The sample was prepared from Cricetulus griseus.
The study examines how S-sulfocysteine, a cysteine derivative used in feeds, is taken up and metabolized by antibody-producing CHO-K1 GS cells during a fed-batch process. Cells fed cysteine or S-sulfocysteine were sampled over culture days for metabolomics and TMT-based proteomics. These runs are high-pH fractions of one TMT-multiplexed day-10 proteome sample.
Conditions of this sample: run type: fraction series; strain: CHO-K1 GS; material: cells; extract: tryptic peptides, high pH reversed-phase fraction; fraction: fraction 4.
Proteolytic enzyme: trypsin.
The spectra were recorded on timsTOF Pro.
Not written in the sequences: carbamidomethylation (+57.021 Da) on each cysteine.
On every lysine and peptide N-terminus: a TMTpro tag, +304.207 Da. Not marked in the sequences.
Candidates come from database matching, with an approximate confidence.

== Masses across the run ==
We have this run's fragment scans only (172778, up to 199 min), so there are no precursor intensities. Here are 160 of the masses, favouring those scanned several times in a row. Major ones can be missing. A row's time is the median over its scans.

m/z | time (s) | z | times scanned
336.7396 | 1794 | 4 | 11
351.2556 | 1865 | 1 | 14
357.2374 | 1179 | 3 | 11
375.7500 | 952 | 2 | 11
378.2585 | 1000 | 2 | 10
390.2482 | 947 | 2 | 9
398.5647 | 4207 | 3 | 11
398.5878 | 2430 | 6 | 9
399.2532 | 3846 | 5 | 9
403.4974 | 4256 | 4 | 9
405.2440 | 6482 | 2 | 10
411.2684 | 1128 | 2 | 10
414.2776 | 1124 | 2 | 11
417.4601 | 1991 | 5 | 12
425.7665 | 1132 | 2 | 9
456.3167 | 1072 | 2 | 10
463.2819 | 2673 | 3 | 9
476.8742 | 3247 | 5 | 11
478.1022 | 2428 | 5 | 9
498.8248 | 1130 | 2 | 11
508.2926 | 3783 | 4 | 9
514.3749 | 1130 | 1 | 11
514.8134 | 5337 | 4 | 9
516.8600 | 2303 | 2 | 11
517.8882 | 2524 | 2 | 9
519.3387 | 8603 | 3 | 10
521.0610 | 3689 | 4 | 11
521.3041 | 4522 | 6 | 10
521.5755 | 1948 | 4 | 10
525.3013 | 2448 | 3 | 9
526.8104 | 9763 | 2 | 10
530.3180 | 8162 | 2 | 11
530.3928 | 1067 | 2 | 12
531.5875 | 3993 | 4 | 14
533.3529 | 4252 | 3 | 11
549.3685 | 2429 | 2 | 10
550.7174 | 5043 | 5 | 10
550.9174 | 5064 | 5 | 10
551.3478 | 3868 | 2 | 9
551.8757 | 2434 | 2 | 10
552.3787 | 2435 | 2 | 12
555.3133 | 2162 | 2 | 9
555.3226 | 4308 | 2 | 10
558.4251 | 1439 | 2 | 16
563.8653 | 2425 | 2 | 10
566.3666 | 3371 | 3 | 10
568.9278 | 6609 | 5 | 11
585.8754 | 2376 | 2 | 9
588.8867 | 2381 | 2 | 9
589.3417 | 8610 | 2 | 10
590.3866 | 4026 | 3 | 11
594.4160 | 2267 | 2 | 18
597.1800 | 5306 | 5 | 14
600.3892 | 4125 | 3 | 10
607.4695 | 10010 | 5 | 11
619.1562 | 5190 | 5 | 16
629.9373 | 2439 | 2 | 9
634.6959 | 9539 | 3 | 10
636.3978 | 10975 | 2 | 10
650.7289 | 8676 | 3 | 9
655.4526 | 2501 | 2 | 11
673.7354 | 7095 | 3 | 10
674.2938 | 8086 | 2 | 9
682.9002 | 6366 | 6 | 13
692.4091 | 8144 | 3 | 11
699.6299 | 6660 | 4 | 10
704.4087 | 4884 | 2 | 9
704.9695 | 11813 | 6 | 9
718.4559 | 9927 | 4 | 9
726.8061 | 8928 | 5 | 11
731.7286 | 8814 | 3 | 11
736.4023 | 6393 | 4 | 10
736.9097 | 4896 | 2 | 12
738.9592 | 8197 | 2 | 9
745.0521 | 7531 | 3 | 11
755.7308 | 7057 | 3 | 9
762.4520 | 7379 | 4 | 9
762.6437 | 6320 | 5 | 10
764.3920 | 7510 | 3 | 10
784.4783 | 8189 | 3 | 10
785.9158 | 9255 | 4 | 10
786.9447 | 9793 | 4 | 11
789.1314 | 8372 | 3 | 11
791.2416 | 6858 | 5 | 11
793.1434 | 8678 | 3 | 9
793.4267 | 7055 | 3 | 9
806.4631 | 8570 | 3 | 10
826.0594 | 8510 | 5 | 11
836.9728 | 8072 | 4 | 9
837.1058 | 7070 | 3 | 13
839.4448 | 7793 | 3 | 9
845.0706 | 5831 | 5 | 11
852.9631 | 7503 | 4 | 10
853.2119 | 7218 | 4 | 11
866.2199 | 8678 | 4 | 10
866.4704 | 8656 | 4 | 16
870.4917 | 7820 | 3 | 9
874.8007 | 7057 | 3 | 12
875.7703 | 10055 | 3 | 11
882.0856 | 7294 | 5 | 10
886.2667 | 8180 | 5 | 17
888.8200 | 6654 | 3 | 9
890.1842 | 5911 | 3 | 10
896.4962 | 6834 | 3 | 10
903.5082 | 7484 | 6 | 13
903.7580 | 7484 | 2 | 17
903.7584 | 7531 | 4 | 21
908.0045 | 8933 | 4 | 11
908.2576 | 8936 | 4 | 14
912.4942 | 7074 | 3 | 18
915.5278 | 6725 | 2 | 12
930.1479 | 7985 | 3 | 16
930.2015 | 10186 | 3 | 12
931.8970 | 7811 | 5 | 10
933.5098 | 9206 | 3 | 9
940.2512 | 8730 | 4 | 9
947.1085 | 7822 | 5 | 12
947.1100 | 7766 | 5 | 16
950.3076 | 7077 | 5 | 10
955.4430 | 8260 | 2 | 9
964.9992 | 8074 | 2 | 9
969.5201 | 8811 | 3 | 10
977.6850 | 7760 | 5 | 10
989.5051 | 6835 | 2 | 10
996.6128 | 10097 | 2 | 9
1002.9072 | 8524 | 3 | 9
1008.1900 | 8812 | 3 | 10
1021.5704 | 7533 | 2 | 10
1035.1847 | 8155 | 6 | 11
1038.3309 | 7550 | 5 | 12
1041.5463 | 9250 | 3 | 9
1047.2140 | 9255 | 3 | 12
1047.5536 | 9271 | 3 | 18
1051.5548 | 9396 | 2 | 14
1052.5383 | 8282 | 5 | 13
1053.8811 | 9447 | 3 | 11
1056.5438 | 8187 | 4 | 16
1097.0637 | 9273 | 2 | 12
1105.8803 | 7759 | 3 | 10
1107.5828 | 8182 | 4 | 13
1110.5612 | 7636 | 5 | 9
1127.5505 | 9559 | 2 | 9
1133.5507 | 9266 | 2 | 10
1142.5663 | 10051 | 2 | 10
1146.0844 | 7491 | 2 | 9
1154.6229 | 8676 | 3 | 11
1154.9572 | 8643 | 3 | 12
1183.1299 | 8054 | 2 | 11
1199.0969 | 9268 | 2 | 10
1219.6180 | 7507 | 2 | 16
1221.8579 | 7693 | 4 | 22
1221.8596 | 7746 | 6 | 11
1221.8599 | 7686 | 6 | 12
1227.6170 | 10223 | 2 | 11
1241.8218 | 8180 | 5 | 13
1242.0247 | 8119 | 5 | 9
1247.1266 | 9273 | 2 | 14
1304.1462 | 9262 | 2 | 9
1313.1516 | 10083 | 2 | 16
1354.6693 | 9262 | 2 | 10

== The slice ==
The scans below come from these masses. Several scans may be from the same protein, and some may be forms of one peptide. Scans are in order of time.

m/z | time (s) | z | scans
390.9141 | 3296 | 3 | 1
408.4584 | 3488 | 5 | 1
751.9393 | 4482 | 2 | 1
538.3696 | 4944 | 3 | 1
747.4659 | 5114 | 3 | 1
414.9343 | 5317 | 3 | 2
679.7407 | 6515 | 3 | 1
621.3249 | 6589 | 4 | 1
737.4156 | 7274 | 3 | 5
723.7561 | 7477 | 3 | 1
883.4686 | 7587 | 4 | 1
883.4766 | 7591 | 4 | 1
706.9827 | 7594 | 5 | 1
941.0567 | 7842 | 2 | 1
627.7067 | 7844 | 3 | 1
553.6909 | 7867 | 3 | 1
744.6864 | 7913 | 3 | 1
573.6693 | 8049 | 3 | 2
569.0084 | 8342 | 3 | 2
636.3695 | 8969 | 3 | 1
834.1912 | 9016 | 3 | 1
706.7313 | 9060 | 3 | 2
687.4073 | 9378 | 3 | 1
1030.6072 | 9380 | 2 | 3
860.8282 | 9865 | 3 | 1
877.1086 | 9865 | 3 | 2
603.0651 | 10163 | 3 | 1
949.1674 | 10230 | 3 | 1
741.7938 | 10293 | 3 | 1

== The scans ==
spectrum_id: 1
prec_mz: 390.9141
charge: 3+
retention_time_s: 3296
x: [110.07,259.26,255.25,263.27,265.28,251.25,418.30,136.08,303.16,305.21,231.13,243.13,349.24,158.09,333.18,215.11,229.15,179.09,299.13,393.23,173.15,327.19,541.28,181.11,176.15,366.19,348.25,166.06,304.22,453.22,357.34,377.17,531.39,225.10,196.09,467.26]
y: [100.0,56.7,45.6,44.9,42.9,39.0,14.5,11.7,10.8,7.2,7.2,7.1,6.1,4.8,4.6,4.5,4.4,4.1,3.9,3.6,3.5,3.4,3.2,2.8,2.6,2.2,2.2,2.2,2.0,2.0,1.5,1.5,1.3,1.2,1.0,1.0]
Peak assignments:
541.28 y5
418.30 b1 +L
531.39 b2 +L
158.09 y1-NH3
366.19 y3-NH3
453.22 y4-NH3
110.07 imm H
305.21 cleaved tag
Possible sequences:
1) LLVASHAR: 90%

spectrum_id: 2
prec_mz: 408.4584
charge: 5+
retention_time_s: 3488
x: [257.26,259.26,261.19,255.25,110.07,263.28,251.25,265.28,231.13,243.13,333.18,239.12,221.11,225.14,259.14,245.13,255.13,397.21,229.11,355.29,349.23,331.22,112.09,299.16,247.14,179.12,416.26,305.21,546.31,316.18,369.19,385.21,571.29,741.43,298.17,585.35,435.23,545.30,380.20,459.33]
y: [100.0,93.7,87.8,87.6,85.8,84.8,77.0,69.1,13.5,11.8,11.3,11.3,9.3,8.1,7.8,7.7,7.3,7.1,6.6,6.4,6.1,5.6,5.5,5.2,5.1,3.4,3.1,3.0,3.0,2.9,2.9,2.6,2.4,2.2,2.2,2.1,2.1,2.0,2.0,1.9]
Peak assignments: none made
Possible sequences: no reliable match

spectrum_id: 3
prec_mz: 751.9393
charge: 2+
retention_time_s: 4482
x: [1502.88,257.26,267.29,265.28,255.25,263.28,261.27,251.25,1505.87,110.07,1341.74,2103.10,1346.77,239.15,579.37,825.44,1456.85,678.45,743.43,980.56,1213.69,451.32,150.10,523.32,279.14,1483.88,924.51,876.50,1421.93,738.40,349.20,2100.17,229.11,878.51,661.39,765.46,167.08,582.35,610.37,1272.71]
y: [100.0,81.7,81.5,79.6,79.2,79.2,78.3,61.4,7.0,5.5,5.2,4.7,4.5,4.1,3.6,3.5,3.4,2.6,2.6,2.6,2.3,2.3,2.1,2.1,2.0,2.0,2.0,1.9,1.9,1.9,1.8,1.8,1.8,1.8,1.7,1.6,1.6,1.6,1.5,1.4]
Peak assignments:
451.32 y1 +K
579.37 y2 +Q
678.45 y3 +V
980.56 y6 +SQS
523.32 b2 +AF
738.40 b4 +SQ
825.44 b5 +S
924.51 b6 +V
876.50 y5-NH3
582.35 a3
743.43 precursor-NH3^2+
1502.88 precursor
Possible sequences:
1) AFSQSVQK: 90%

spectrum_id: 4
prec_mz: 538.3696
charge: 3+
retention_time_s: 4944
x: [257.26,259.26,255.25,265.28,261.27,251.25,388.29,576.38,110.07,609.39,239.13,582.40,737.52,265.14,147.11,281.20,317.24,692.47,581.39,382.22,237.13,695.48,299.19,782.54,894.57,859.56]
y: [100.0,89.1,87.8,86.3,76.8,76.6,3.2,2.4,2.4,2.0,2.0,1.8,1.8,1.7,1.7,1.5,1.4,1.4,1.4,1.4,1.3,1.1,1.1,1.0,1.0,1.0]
Peak assignments:
692.47 y4
737.52 b1 +K
859.56 y6-NH3
Possible sequences:
1) KIAAGIK: 50%

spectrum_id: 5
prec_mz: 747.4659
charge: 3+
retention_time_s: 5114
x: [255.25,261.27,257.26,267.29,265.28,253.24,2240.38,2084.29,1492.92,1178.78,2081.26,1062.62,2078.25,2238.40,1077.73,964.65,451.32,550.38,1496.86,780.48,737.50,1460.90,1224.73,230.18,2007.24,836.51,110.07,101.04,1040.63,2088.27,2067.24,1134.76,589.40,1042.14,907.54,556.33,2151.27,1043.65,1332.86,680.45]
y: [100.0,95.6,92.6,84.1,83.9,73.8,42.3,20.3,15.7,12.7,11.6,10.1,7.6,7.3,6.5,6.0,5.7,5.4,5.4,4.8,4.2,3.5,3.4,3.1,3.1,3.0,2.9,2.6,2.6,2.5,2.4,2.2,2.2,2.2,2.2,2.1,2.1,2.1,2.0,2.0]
Peak assignments:
451.32 y1 +K
550.38 y2 +V
780.48 y4 +TE
1062.62 y7 +PGQ
737.50 b1 +K
964.65 b3 +VQ
1077.73 b4 +L
1178.78 b5 +T
1332.86 b7 +PG
1460.90 b8 +Q
2240.38 precursor
Possible sequences:
1) KVQLTPGQTEVK: 90%

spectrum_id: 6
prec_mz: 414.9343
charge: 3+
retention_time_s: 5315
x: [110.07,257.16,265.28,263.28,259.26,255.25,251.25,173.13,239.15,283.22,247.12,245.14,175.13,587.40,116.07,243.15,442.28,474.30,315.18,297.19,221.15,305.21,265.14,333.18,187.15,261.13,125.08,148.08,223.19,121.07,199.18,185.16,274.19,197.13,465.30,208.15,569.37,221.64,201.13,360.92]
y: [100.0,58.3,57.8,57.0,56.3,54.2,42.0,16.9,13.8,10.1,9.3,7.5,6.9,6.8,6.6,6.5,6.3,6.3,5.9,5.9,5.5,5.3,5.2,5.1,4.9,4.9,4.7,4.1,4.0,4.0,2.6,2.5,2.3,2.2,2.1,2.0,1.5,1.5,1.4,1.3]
Peak assignments:
274.19 y2 +VR
474.30 y4 +SL
587.40 y5 +L
442.28 b1 +H
221.64 b1^2+
257.16 y2-NH3
569.37 y5-H2O
110.07 imm H
305.21 cleaved tag
Possible sequences:
1) HTLLSLVR: 95%

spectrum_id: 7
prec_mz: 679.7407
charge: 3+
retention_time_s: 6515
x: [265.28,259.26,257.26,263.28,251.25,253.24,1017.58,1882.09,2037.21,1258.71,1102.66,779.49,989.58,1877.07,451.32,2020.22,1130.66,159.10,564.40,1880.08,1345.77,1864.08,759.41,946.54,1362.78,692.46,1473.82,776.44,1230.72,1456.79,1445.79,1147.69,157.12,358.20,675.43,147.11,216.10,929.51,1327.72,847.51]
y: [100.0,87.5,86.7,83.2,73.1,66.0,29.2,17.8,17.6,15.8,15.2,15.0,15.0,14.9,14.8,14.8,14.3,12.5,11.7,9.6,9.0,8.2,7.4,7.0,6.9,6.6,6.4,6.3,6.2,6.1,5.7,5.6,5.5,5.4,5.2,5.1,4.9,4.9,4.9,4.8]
Peak assignments:
451.32 y1 +K
564.40 y2 +L
692.46 y3 +Q
779.49 y4 +S
776.44 b3 +RWE
946.54 b5 +VA
1017.58 b6 +A
1130.66 b7 +L
1258.71 b8 +Q
1473.82 b10 +SQ
675.43 y3-NH3
759.41 b3-NH3
929.51 b5-NH3
1456.79 b10-NH3
989.58 a6
1102.66 a7
1230.72 a8
2037.21 precursor
Possible sequences:
1) RWEVAALQSQLK: 99%

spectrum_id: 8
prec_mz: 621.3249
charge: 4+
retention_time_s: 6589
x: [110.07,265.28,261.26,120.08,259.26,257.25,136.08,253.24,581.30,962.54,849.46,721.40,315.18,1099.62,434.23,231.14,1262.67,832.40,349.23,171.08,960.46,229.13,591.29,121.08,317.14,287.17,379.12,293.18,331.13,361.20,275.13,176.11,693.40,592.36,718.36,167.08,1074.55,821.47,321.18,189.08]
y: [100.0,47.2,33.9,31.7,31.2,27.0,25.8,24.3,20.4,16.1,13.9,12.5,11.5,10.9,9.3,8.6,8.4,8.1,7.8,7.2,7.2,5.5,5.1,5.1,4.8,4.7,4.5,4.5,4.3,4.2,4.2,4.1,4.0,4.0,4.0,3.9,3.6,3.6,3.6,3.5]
Peak assignments:
434.23 y4
581.30 y5 +F
718.36 y6 +H
832.40 y7 +N
960.46 y8 +Q
592.36 b3 +VTS
721.40 b4 +E
849.46 b5 +Q
962.54 b6 +L
1262.67 b8 +HY
821.47 a5
110.07 imm H
120.08 imm F
136.08 imm Y
Possible sequences:
1) VTSEQLHYFIQNHFTSAR: 99%

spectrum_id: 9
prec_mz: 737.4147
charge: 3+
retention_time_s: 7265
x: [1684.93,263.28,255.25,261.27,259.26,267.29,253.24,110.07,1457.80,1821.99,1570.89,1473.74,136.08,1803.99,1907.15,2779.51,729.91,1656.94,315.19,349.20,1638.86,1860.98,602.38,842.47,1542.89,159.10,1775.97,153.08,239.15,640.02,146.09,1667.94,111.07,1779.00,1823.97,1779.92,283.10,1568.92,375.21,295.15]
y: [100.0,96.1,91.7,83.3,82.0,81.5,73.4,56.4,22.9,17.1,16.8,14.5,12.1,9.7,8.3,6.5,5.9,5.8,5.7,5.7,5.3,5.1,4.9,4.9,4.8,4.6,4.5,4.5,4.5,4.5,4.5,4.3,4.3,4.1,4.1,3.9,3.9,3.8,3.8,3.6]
Peak assignments: none made
Possible sequences: unassigned

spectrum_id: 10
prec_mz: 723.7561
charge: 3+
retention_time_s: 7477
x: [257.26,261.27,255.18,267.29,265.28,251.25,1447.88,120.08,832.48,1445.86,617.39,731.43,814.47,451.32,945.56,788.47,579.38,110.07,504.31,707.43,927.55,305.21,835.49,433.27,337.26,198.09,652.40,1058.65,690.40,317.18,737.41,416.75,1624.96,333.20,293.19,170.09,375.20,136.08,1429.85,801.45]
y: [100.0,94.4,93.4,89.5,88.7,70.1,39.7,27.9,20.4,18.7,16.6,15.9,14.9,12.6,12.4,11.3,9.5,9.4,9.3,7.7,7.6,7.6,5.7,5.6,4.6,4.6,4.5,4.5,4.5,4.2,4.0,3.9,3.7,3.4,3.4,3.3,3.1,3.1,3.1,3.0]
Peak assignments:
451.32 y1 +K
579.38 y2 +Q
707.43 y3 +Q
835.49 y4 +Q
433.27 b1 +Q
504.31 b2 +A
617.39 b3 +L
731.43 b4 +N
832.48 b5 +T
945.56 b6 +L
1058.65 b7 +L
690.40 y3-NH3
814.47 b5-H2O
927.55 b6-H2O
120.08 imm F
305.21 cleaved tag
Possible sequences:
1) QALNTLLFEQQQK: 99%

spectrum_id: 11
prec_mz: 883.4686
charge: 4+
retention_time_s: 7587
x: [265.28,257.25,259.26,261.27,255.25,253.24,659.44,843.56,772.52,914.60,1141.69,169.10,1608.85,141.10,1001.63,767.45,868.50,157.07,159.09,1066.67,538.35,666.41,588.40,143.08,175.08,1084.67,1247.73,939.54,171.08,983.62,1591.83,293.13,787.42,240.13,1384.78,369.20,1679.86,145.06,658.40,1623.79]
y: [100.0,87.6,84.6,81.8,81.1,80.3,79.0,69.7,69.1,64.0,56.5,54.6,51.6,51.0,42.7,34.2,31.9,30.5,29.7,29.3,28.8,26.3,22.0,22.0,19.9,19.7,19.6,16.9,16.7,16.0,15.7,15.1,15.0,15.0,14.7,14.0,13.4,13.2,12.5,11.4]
Peak assignments:
538.35 y2 +SK
666.41 y3 +Q
767.45 y4 +T
868.50 y5 +T
939.54 y6 +A
1608.85 y14
588.40 b3 +VLA
659.44 b4 +A
772.52 b5 +L
843.56 b6 +A
914.60 b7 +A
1001.63 b8 +S
1591.83 y14-NH3
983.62 b8-H2O
1084.67 b9-H2O
1141.69 b10-H2O
143.08 int(AA)
169.10 int(AP)
240.13 int(APA)
Possible sequences:
1) VLAALAASTGSSSVASSSAPAAASSGQATTQSK: 90%

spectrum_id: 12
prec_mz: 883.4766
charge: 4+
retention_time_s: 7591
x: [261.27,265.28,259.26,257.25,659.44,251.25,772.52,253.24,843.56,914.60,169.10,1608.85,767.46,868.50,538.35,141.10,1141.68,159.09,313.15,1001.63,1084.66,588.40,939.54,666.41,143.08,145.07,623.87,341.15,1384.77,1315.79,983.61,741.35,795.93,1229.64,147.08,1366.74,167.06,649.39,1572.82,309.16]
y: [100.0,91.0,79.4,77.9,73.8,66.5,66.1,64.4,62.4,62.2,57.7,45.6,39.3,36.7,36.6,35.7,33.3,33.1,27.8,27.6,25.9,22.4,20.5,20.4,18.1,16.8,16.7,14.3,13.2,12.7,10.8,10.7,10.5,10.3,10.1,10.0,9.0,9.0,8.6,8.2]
Same precursor as scan 11 and at about the same time. Recurring here: that scan's b7, b8, y2, y3, y4, y5, y6 and y14.
Peak assignments:
538.35 y2 +SK
666.41 y3 +Q
767.46 y4 +T
868.50 y5 +T
939.54 y6 +A
1608.85 y14
588.40 b3 +VLA
659.44 b4 +A
772.52 b5 +L
843.56 b6 +A
914.60 b7 +A
1001.63 b8 +S
649.39 y3-NH3
795.93 y14-H2O^2+
983.61 b8-H2O
1084.66 b9-H2O
1141.68 b10-H2O
143.08 int(AA)
169.10 int(AP)
Possible sequences:
1) VLAALAASTGSSSVASSSAPAAASSGQATTQSK: 90%

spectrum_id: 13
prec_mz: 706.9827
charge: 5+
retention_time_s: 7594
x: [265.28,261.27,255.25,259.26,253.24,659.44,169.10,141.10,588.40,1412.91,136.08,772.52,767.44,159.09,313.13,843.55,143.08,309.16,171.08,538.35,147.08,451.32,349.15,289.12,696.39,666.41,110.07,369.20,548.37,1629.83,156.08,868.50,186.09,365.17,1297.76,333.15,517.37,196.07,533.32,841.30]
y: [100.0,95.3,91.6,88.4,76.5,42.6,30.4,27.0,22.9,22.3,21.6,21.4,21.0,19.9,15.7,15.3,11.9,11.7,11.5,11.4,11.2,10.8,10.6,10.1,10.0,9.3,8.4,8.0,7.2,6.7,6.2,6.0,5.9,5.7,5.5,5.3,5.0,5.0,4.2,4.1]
Same neutral mass as scan 12, in a different charge state and at about the same time. The peaks in common include that scan's b3, b4, b5, b6, y2, y3 and y5.
Peak assignments:
451.32 y1 +K
538.35 y2 +S
666.41 y3 +Q
868.50 y5 +TT
517.37 b2 +VL
588.40 b3 +A
659.44 b4 +A
772.52 b5 +L
843.55 b6 +A
Possible sequences:
1) VLAALAASTGSSSVASSSAPAAASSGQATTQSK: 90%

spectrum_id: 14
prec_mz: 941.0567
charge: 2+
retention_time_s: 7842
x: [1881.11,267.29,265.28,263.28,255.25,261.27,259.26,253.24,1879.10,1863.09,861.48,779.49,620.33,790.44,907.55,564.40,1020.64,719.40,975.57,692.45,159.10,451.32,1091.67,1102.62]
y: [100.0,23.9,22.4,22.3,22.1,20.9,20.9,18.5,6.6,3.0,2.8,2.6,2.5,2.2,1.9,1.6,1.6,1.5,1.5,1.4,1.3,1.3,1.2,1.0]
Against scan 7, the neutral mass is about 156.10 Da lighter. Recurring here: scan 7's y1, y2 and y4. Moved by the same mass: that scan's b3 to 620.33 (b2 here), b5 to 790.44 (b4 here), b6 to 861.48 (b5 here), b8 to 1102.62 (b7 here).
Peak assignments:
451.32 y1 +K
564.40 y2 +L
779.49 y4 +SQ
907.55 y5 +Q
1020.64 y6 +L
1091.67 y7 +A
620.33 b2 +WE
719.40 b3 +V
790.44 b4 +A
861.48 b5 +A
1102.62 b7 +LQ
1881.11 precursor
Possible sequences:
1) WEVAALQSQLK: 90%

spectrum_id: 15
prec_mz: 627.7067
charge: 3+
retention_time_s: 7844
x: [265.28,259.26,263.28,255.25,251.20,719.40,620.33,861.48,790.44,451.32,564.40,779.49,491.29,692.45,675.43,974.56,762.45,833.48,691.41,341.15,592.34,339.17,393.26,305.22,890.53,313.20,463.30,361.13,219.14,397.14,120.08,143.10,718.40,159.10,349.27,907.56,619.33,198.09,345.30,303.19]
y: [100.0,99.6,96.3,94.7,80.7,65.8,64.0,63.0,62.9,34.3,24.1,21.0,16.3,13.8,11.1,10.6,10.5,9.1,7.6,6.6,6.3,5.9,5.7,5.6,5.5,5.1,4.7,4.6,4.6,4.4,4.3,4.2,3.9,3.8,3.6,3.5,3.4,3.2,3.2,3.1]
The same neutral mass as scan 14, in a different charge state and at about the same time. Shared peaks include scan 14's b2, b3, b4, b5, y1, y2, y4 and y5.
Peak assignments:
451.32 y1 +K
564.40 y2 +L
779.49 y4 +SQ
907.56 y5 +Q
491.29 b1 +W
620.33 b2 +E
719.40 b3 +V
790.44 b4 +A
861.48 b5 +A
974.56 b6 +L
675.43 y3-NH3
890.53 y5-NH3
463.30 a1
592.34 a2
691.41 a3
762.45 a4
833.48 a5
Possible sequences:
1) WEVAALQSQLK: 99%

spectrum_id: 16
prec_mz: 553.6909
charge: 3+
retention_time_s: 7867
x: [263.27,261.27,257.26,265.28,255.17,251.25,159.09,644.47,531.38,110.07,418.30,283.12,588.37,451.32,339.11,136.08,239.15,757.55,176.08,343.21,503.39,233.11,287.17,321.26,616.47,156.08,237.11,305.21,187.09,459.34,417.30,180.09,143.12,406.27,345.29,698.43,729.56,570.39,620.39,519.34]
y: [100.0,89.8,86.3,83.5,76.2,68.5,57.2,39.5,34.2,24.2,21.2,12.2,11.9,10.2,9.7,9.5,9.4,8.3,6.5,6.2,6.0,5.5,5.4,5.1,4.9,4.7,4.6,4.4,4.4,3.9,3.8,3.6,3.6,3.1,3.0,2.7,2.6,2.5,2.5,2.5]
Peak assignments:
451.32 y1 +K
588.37 y2 +H
418.30 b1 +L
531.38 b2 +L
644.47 b3 +L
757.55 b4 +I
698.43 y3-H2O
503.39 a2
616.47 a3
729.56 a4
110.07 imm H
159.09 imm W
305.21 cleaved tag
Possible sequences:
1) LLLIWQHK: 98%

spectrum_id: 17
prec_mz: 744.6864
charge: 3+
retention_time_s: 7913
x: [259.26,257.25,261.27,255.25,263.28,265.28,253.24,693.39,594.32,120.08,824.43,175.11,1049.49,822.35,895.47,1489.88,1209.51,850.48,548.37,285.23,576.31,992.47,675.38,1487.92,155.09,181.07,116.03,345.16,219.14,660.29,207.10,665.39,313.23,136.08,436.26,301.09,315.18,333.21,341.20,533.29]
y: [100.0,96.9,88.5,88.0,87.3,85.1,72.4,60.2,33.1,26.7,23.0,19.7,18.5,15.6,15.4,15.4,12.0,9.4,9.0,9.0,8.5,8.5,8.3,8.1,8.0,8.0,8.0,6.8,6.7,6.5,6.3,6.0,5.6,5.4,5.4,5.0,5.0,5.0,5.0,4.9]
Peak assignments:
533.29 y4
822.35 y6 +EC
992.47 y8 +GL
1049.49 y9 +G
1209.51 y10 +C
436.26 b1 +M
594.32 b3 +AS
693.39 b4 +V
824.43 b5 +M
895.47 b6 +A
660.29 y11-H2O^2+
576.31 b3-H2O
675.38 b4-H2O
665.39 a4
Possible sequences:
1) MASVMAQCGGLECMLNR: 99%

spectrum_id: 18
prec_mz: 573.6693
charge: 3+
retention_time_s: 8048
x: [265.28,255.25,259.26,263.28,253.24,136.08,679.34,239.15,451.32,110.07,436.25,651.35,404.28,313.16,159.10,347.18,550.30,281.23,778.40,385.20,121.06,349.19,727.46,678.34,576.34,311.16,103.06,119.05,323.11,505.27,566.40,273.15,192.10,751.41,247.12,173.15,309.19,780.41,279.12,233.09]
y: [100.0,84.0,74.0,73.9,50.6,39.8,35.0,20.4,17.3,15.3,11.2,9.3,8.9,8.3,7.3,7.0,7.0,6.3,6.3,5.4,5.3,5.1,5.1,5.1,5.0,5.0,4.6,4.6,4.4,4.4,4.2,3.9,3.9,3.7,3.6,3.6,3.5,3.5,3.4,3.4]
Peak assignments:
451.32 y1 +K
727.46 y3 +YI
436.25 b1 +M
550.30 b2 +N
679.34 b3 +E
778.40 b4 +V
651.35 a3
136.08 imm Y
Possible sequences:
1) MNEVLTYIK: 99%

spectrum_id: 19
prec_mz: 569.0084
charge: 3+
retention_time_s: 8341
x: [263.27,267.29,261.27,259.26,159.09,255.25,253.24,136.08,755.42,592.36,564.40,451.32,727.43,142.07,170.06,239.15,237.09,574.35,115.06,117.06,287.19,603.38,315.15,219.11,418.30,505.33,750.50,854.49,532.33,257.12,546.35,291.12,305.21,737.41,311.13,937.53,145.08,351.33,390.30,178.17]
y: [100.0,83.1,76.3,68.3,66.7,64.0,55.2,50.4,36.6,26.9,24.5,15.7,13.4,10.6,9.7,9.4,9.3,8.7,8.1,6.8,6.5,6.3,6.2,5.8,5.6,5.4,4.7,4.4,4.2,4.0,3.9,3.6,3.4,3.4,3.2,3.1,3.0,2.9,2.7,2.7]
Peak assignments:
451.32 y1 +K
564.40 y2 +I
750.50 y3 +W
418.30 b1 +I
505.33 b2 +S
592.36 b3 +S
755.42 b4 +Y
854.49 b5 +V
574.35 b3-H2O
737.41 b4-H2O
937.53 b6-H2O
390.30 a1
727.43 a4
136.08 imm Y
159.09 imm W
305.21 cleaved tag
Possible sequences:
1) ISSYVTWIK: 99%

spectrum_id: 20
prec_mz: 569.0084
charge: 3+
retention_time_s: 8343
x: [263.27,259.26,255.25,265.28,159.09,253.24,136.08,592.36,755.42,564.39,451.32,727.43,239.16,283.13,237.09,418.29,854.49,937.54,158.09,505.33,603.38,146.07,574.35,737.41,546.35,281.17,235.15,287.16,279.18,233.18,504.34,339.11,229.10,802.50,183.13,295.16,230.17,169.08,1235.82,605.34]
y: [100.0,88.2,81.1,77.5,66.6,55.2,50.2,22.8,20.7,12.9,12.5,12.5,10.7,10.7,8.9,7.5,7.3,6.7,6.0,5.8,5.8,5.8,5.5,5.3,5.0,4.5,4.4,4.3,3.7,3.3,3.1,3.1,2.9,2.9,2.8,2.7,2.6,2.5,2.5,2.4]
The same precursor as scan 19 and at about the same time. The peaks in common include scan 19's b1, b2, b3, b4, b5, y1 and y2.
Peak assignments:
451.32 y1 +K
564.39 y2 +I
418.29 b1 +I
505.33 b2 +S
592.36 b3 +S
755.42 b4 +Y
854.49 b5 +V
574.35 b3-H2O
737.41 b4-H2O
937.54 b6-H2O
136.08 imm Y
159.09 imm W
Possible sequences:
1) ISSYVTWIK: 99%

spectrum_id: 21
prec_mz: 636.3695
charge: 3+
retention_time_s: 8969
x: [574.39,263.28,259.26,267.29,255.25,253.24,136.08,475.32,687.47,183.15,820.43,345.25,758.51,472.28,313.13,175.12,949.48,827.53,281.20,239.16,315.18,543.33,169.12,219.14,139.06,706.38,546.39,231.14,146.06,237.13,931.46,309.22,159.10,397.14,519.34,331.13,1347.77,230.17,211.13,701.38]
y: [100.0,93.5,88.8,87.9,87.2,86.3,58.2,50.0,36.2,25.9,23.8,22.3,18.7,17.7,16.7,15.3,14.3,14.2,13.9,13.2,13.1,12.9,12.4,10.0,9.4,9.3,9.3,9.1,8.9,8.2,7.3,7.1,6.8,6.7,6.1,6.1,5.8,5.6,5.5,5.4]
Peak assignments:
175.12 y1 +R
472.28 y4 +PLS
543.33 y5 +A
706.38 y6 +Y
820.43 y7 +N
949.48 y8 +E
475.32 b2 +GL
574.39 b3 +V
687.47 b4 +I
758.51 b5 +A
931.46 y8-H2O
827.53 b6-H2O
1347.77 b10-NH3
546.39 a3
136.08 imm Y
Possible sequences:
1) GLVIASLENYAPLSR: 99%

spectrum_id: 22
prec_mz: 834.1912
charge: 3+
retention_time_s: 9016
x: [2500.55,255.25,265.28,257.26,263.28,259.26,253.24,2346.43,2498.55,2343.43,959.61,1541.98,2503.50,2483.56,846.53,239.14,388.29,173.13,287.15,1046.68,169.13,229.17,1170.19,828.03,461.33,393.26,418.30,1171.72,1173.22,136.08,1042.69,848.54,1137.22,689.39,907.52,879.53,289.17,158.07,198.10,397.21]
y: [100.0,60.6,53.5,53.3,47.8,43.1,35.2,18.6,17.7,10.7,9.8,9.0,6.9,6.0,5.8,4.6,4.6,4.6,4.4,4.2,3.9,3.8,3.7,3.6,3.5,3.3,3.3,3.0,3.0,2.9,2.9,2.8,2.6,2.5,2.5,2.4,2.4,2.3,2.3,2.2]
Peak assignments:
1046.68 y3 +YKK
1541.98 y8
828.03 y9^2+ +L
418.30 b1 +I
846.53 b5
959.61 b6 +L
136.08 imm Y
Possible sequences:
1) IISLDLPVAEVYKK: 90%

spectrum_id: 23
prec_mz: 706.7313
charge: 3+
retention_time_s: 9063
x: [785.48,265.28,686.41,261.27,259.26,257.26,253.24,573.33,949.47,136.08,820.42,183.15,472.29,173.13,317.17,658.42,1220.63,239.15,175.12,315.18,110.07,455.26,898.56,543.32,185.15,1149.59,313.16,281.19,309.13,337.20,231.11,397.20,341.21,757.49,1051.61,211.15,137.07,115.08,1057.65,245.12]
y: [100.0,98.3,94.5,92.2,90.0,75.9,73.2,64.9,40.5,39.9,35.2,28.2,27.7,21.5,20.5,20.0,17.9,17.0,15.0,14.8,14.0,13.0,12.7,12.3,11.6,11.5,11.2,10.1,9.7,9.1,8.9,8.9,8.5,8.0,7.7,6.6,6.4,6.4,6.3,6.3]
Against scan 21, this peptide measures about 211.09 Da heavier. Shared peaks include that scan's y1, y4, y5, y7 and y8. Moved by the same mass: scan 21's b2 to 686.41 (b4 here), b3 to 785.48 (b5 here), b4 to 898.56 (b6 here).
Peak assignments:
175.12 y1 +R
472.29 y4 +PLS
543.32 y5 +A
820.42 y7 +NY
949.47 y8 +E
1149.59 y10 +SL
1220.63 y11 +A
573.33 b3 +PNG
686.41 b4 +L
785.48 b5 +V
898.56 b6 +I
245.12 y2-NH3
455.26 y4-NH3
658.42 a4
757.49 a5
183.15 int(PL-CO)
211.15 int(PL)
136.08 imm Y
Possible sequences:
1) PNGLVIASLENYAPLSR: 99%

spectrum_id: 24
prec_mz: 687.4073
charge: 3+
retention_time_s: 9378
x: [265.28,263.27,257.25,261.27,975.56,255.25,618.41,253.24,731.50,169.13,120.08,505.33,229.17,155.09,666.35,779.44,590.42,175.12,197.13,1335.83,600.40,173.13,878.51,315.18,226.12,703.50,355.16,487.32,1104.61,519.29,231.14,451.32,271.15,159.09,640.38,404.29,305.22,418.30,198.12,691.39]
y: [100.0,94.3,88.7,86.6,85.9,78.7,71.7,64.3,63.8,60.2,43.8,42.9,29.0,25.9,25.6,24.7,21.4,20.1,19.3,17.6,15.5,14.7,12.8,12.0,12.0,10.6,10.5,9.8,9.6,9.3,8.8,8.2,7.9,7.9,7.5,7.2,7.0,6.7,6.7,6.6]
Peak assignments:
175.12 y1 +R
519.29 y5
666.35 y6 +F
779.44 y7 +L
878.51 y8 +V
975.56 y9 +P
1104.61 y10 +E
418.30 b1 +L
505.33 b2 +S
618.41 b3 +I
731.50 b4 +I
487.32 b2-H2O
600.40 b3-H2O
590.42 a3
703.50 a4
355.16 int(PQE)
120.08 imm F
305.22 cleaved tag
Possible sequences:
1) LSIIPQEPVLFSGTVR: 99%

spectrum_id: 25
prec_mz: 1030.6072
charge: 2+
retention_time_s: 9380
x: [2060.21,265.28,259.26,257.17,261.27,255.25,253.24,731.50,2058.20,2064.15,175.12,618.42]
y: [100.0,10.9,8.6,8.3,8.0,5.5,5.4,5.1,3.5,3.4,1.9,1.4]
The same neutral mass as scan 24, at another charge and at about the same time. Shared peaks include scan 24's b3, b4 and y1.
Peak assignments:
175.12 y1 +R
618.42 b3 +LSI
731.50 b4 +I
257.17 y2-NH3
2060.21 precursor
Possible sequences:
1) LSIIPQEPVLFSGTVR: 60%

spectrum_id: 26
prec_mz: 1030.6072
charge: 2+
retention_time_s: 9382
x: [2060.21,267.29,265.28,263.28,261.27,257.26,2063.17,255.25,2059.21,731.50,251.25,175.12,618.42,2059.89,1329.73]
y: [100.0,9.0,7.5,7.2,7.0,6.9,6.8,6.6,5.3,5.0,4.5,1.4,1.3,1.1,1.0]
Same neutral mass as scan 24, at another charge and at about the same time. The peaks in common include scan 24's b3, b4 and y1.
Peak assignments:
175.12 y1 +R
1329.73 y12
618.42 b3 +LSI
731.50 b4 +I
2060.21 precursor
Possible sequences:
1) LSIIPQEPVLFSGTVR: 60%

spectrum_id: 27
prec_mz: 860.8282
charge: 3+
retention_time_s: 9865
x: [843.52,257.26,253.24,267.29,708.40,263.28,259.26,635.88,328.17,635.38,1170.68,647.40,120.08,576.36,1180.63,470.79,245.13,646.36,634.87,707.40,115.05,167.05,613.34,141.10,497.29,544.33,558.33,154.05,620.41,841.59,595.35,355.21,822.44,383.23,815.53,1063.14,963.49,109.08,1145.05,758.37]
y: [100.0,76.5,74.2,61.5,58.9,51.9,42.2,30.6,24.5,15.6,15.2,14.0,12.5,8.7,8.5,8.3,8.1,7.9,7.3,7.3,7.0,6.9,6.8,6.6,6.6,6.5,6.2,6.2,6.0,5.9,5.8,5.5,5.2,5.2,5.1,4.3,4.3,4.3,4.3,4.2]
Peak assignments:
708.40 y3 +PCK
822.44 y4 +N
1180.63 y8
647.40 b4
843.52 b6 +PV
963.49 y6-NH3
1170.68 b9-H2O
815.53 a6
558.33 int(PFTVL)
Possible sequences:
1) LASAPVPFTVLSLTGNPCK: 90%

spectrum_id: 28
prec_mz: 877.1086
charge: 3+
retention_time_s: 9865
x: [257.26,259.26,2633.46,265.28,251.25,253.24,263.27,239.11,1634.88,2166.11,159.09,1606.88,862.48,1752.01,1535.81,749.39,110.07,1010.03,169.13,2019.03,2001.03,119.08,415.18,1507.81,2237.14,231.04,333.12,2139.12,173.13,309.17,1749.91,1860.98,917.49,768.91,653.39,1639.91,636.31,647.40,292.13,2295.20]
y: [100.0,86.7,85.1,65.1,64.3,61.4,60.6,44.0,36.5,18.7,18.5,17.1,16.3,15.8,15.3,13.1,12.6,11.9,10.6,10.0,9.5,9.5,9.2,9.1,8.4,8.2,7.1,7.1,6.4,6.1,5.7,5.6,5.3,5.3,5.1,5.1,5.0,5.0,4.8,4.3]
Peak assignments:
292.13 y2 +CL
636.31 b3 +CNG
749.39 b4 +L
862.48 b5 +L
1535.81 b11
1634.88 b12 +V
1860.98 b14 +PE
2019.03 b16 +SA
1010.03 b16^2+
2166.11 b17 +F
2237.14 b18 +A
2001.03 b16-H2O
1507.81 a11
1606.88 a12
333.12 int(ATC)
110.07 imm H
159.09 imm W
Possible sequences:
1) CNGLLPVWGPHVPESAFATCL: 99%

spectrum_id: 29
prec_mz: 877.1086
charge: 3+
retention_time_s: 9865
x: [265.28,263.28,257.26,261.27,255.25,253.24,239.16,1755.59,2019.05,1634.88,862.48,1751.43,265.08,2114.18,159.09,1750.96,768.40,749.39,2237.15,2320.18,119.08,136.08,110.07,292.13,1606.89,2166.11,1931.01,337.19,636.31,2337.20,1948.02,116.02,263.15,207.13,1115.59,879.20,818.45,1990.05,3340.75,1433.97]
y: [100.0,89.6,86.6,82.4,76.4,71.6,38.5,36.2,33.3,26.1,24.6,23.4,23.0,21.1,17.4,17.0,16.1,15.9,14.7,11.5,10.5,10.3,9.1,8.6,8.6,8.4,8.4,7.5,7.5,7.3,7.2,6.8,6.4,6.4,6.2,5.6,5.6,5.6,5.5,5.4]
Same precursor as scan 28 and at about the same time. Shared peaks include that scan's b3, b4, b5, b12, b16, b17, b18 and y2.
Peak assignments:
292.13 y2 +CL
636.31 b3 +CNG
749.39 b4 +L
862.48 b5 +L
768.40 b11^2+
1634.88 b12 +V
1948.02 b15 +PES
2019.05 b16 +A
2166.11 b17 +F
2237.15 b18 +A
1931.01 b15-NH3
2320.18 b19-H2O
1606.89 a12
110.07 imm H
159.09 imm W
Possible sequences:
1) CNGLLPVWGPHVPESAFATCL: 99%

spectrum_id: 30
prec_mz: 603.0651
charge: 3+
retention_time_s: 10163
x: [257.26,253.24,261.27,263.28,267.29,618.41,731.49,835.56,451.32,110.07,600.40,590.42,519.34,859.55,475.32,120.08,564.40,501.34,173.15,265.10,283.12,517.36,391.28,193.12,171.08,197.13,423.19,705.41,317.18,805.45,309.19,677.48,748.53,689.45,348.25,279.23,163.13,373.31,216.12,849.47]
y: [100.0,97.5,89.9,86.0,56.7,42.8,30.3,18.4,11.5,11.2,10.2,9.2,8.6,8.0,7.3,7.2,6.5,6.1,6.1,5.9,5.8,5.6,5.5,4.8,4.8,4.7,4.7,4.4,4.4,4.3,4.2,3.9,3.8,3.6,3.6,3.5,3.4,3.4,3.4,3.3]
Peak assignments:
451.32 y1 +K
564.40 y2 +L
677.48 y3 +L
748.53 y4 +A
835.56 y5 +S
519.34 b2 +IT
618.41 b3 +V
731.49 b4 +L
859.55 b5 +Q
501.34 b2-H2O
600.40 b3-H2O
590.42 a3
Possible sequences:
1) ITVLQLSALLK: 99%

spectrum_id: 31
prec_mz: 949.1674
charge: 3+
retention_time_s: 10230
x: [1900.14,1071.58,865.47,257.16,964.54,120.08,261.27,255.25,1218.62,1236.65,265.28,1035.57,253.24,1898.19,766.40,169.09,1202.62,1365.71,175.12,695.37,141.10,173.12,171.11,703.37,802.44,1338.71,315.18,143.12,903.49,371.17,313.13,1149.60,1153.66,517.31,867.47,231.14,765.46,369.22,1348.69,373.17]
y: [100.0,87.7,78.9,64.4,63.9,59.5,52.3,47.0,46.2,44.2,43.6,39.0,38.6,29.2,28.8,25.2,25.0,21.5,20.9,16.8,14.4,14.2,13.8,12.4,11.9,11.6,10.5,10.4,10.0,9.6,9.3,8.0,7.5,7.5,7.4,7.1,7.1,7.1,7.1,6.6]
Peak assignments:
175.12 y1 +R
173.12 y3^2+ +AV
517.31 y5 +AT
703.37 y7 +AD
802.44 y8 +V
903.49 y9 +T
1071.58 y11 +PA
1202.62 y12 +M
695.37 b3 +FQD
766.40 b4 +A
865.47 b5 +V
964.54 b6 +V
1035.57 b7 +A
1149.60 b8 +N
1236.65 b9 +S
257.16 y2-NH3
1218.62 b9-H2O
1365.71 b10-H2O
143.12 int(AV-CO)
171.11 int(AV)
120.08 imm F
Possible sequences:
1) FQDAVVANSFFIMPATVADATAVR: 99%

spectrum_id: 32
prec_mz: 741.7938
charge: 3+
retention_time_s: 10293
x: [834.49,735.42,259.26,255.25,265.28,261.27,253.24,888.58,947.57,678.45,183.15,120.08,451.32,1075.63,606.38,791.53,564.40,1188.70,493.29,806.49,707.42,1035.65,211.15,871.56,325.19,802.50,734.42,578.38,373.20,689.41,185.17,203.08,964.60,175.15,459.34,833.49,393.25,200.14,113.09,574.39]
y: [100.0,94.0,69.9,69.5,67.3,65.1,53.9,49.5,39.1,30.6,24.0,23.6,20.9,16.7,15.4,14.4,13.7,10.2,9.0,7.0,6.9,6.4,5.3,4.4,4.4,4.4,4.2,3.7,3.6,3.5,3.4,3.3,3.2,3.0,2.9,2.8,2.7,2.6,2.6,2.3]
Peak assignments:
451.32 y1 +K
564.40 y2 +I
678.45 y3 +N
791.53 y4 +I
888.58 y5 +P
1035.65 y6 +F
493.29 b2 +ST
606.38 b3 +L
735.42 b4 +E
834.49 b5 +V
947.57 b6 +L
1075.63 b7 +Q
871.56 y5-NH3
578.38 a3
707.42 a4
806.49 a5
183.15 int(PI-CO)
211.15 int(PI)
325.19 int(PIN)
120.08 imm F
Possible sequences:
1) STLEVLQLFPINIK: 99%

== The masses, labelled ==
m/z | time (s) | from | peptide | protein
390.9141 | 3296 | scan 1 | LLVASHAR | Ubr4
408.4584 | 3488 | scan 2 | unknown | -
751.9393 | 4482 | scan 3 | AFSQSVQK | ATP-binding cassette sub-family C member 5 (A0A061I8C9)
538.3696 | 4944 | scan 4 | KIAAGIK (only a guess) | Ubr4, if the peptide is right
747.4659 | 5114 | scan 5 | KVQLTPGQTEVK | Ubr4
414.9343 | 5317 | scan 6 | HTLLSLVR | Ubr4
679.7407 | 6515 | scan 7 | RWEVAALQSQLK | Cytochrome b-c1 complex subunit 2, mitochondrial (G3IGA2)
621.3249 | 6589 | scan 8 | VTSEQLHYFIQNHFTSAR | Cytochrome b-c1 complex subunit 2, mitochondrial (G3IGA2)
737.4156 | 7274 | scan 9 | unknown | -
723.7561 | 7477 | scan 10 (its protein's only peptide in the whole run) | QALNTLLFEQQQK | Slc38a10 (rests on one peptide)
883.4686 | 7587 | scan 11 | VLAALAASTGSSSVASSSAPAAASSGQATTQSK | Ubr4
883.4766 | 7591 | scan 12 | VLAALAASTGSSSVASSSAPAAASSGQATTQSK | Ubr4
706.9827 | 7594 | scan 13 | VLAALAASTGSSSVASSSAPAAASSGQATTQSK | Ubr4
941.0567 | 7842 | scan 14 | WEVAALQSQLK | Cytochrome b-c1 complex subunit 2, mitochondrial (G3IGA2)
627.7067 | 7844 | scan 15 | WEVAALQSQLK | Cytochrome b-c1 complex subunit 2, mitochondrial (G3IGA2)
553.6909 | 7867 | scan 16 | LLLIWQHK | Ubr4
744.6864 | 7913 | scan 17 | MASVMAQCGGLECMLNR | Ubr4
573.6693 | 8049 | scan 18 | MNEVLTYIK | ATP-binding cassette sub-family C member 5 (A0A061I8C9)
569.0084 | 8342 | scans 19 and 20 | ISSYVTWIK | Ubr4
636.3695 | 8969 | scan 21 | GLVIASLENYAPLSR | Cytochrome b-c1 complex subunit 2, mitochondrial (G3IGA2)
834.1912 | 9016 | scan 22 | IISLDLPVAEVYKK | Ubr4
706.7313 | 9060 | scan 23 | PNGLVIASLENYAPLSR | Cytochrome b-c1 complex subunit 2, mitochondrial (G3IGA2)
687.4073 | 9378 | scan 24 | LSIIPQEPVLFSGTVR | ATP-binding cassette sub-family C member 5 (A0A061I8C9)
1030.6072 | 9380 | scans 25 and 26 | LSIIPQEPVLFSGTVR (uncertain) | ATP-binding cassette sub-family C member 5 (A0A061I8C9), if the peptide is right
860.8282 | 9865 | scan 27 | LASAPVPFTVLSLTGNPCK | Ubr4
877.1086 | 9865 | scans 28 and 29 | CNGLLPVWGPHVPESAFATCL | Ubr4
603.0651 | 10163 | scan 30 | ITVLQLSALLK | Ubr4
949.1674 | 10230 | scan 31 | FQDAVVANSFFIMPATVADATAVR | Ubr4
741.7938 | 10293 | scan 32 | STLEVLQLFPINIK | Ubr4

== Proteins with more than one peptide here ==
- Scans 1, 5, 6, 11, 12, 13, 16, 17, 19, 20, 22, 27, 28, 29, 30, 31 and 32: 13 peptides of E3 ubiquitin-protein ligase UBR4 isoform X2 (Ubr4, A0A9J7FF48). These scans cover residues 273-296, 760-767, 1047-1055, 1286-1293, 1920-1930, 1944-1962, 2138-2151, 3370-3402, 3655-3666, 4464-4477, 4525-4541, 4966-4986 and 5112-5119 of its 5233 residues. Scan 4 may belong here too.
- Scans 3, 18 and 24: 3 peptides of ATP-binding cassette sub-family C member 5 (H671_4g11655, A0A061I8C9). These scans cover residues 358-366, 376-383 and 1207-1222 of its 1374 residues. Scans 25 and 26 may belong here too.
- Scans 7, 8, 14, 15, 21 and 23: 5 peptides of Cytochrome b-c1 complex subunit 2, mitochondrial (LOC100750822, G3IGA2). These scans cover residues 44-60, 148-159 and 200-217 of its 453 residues.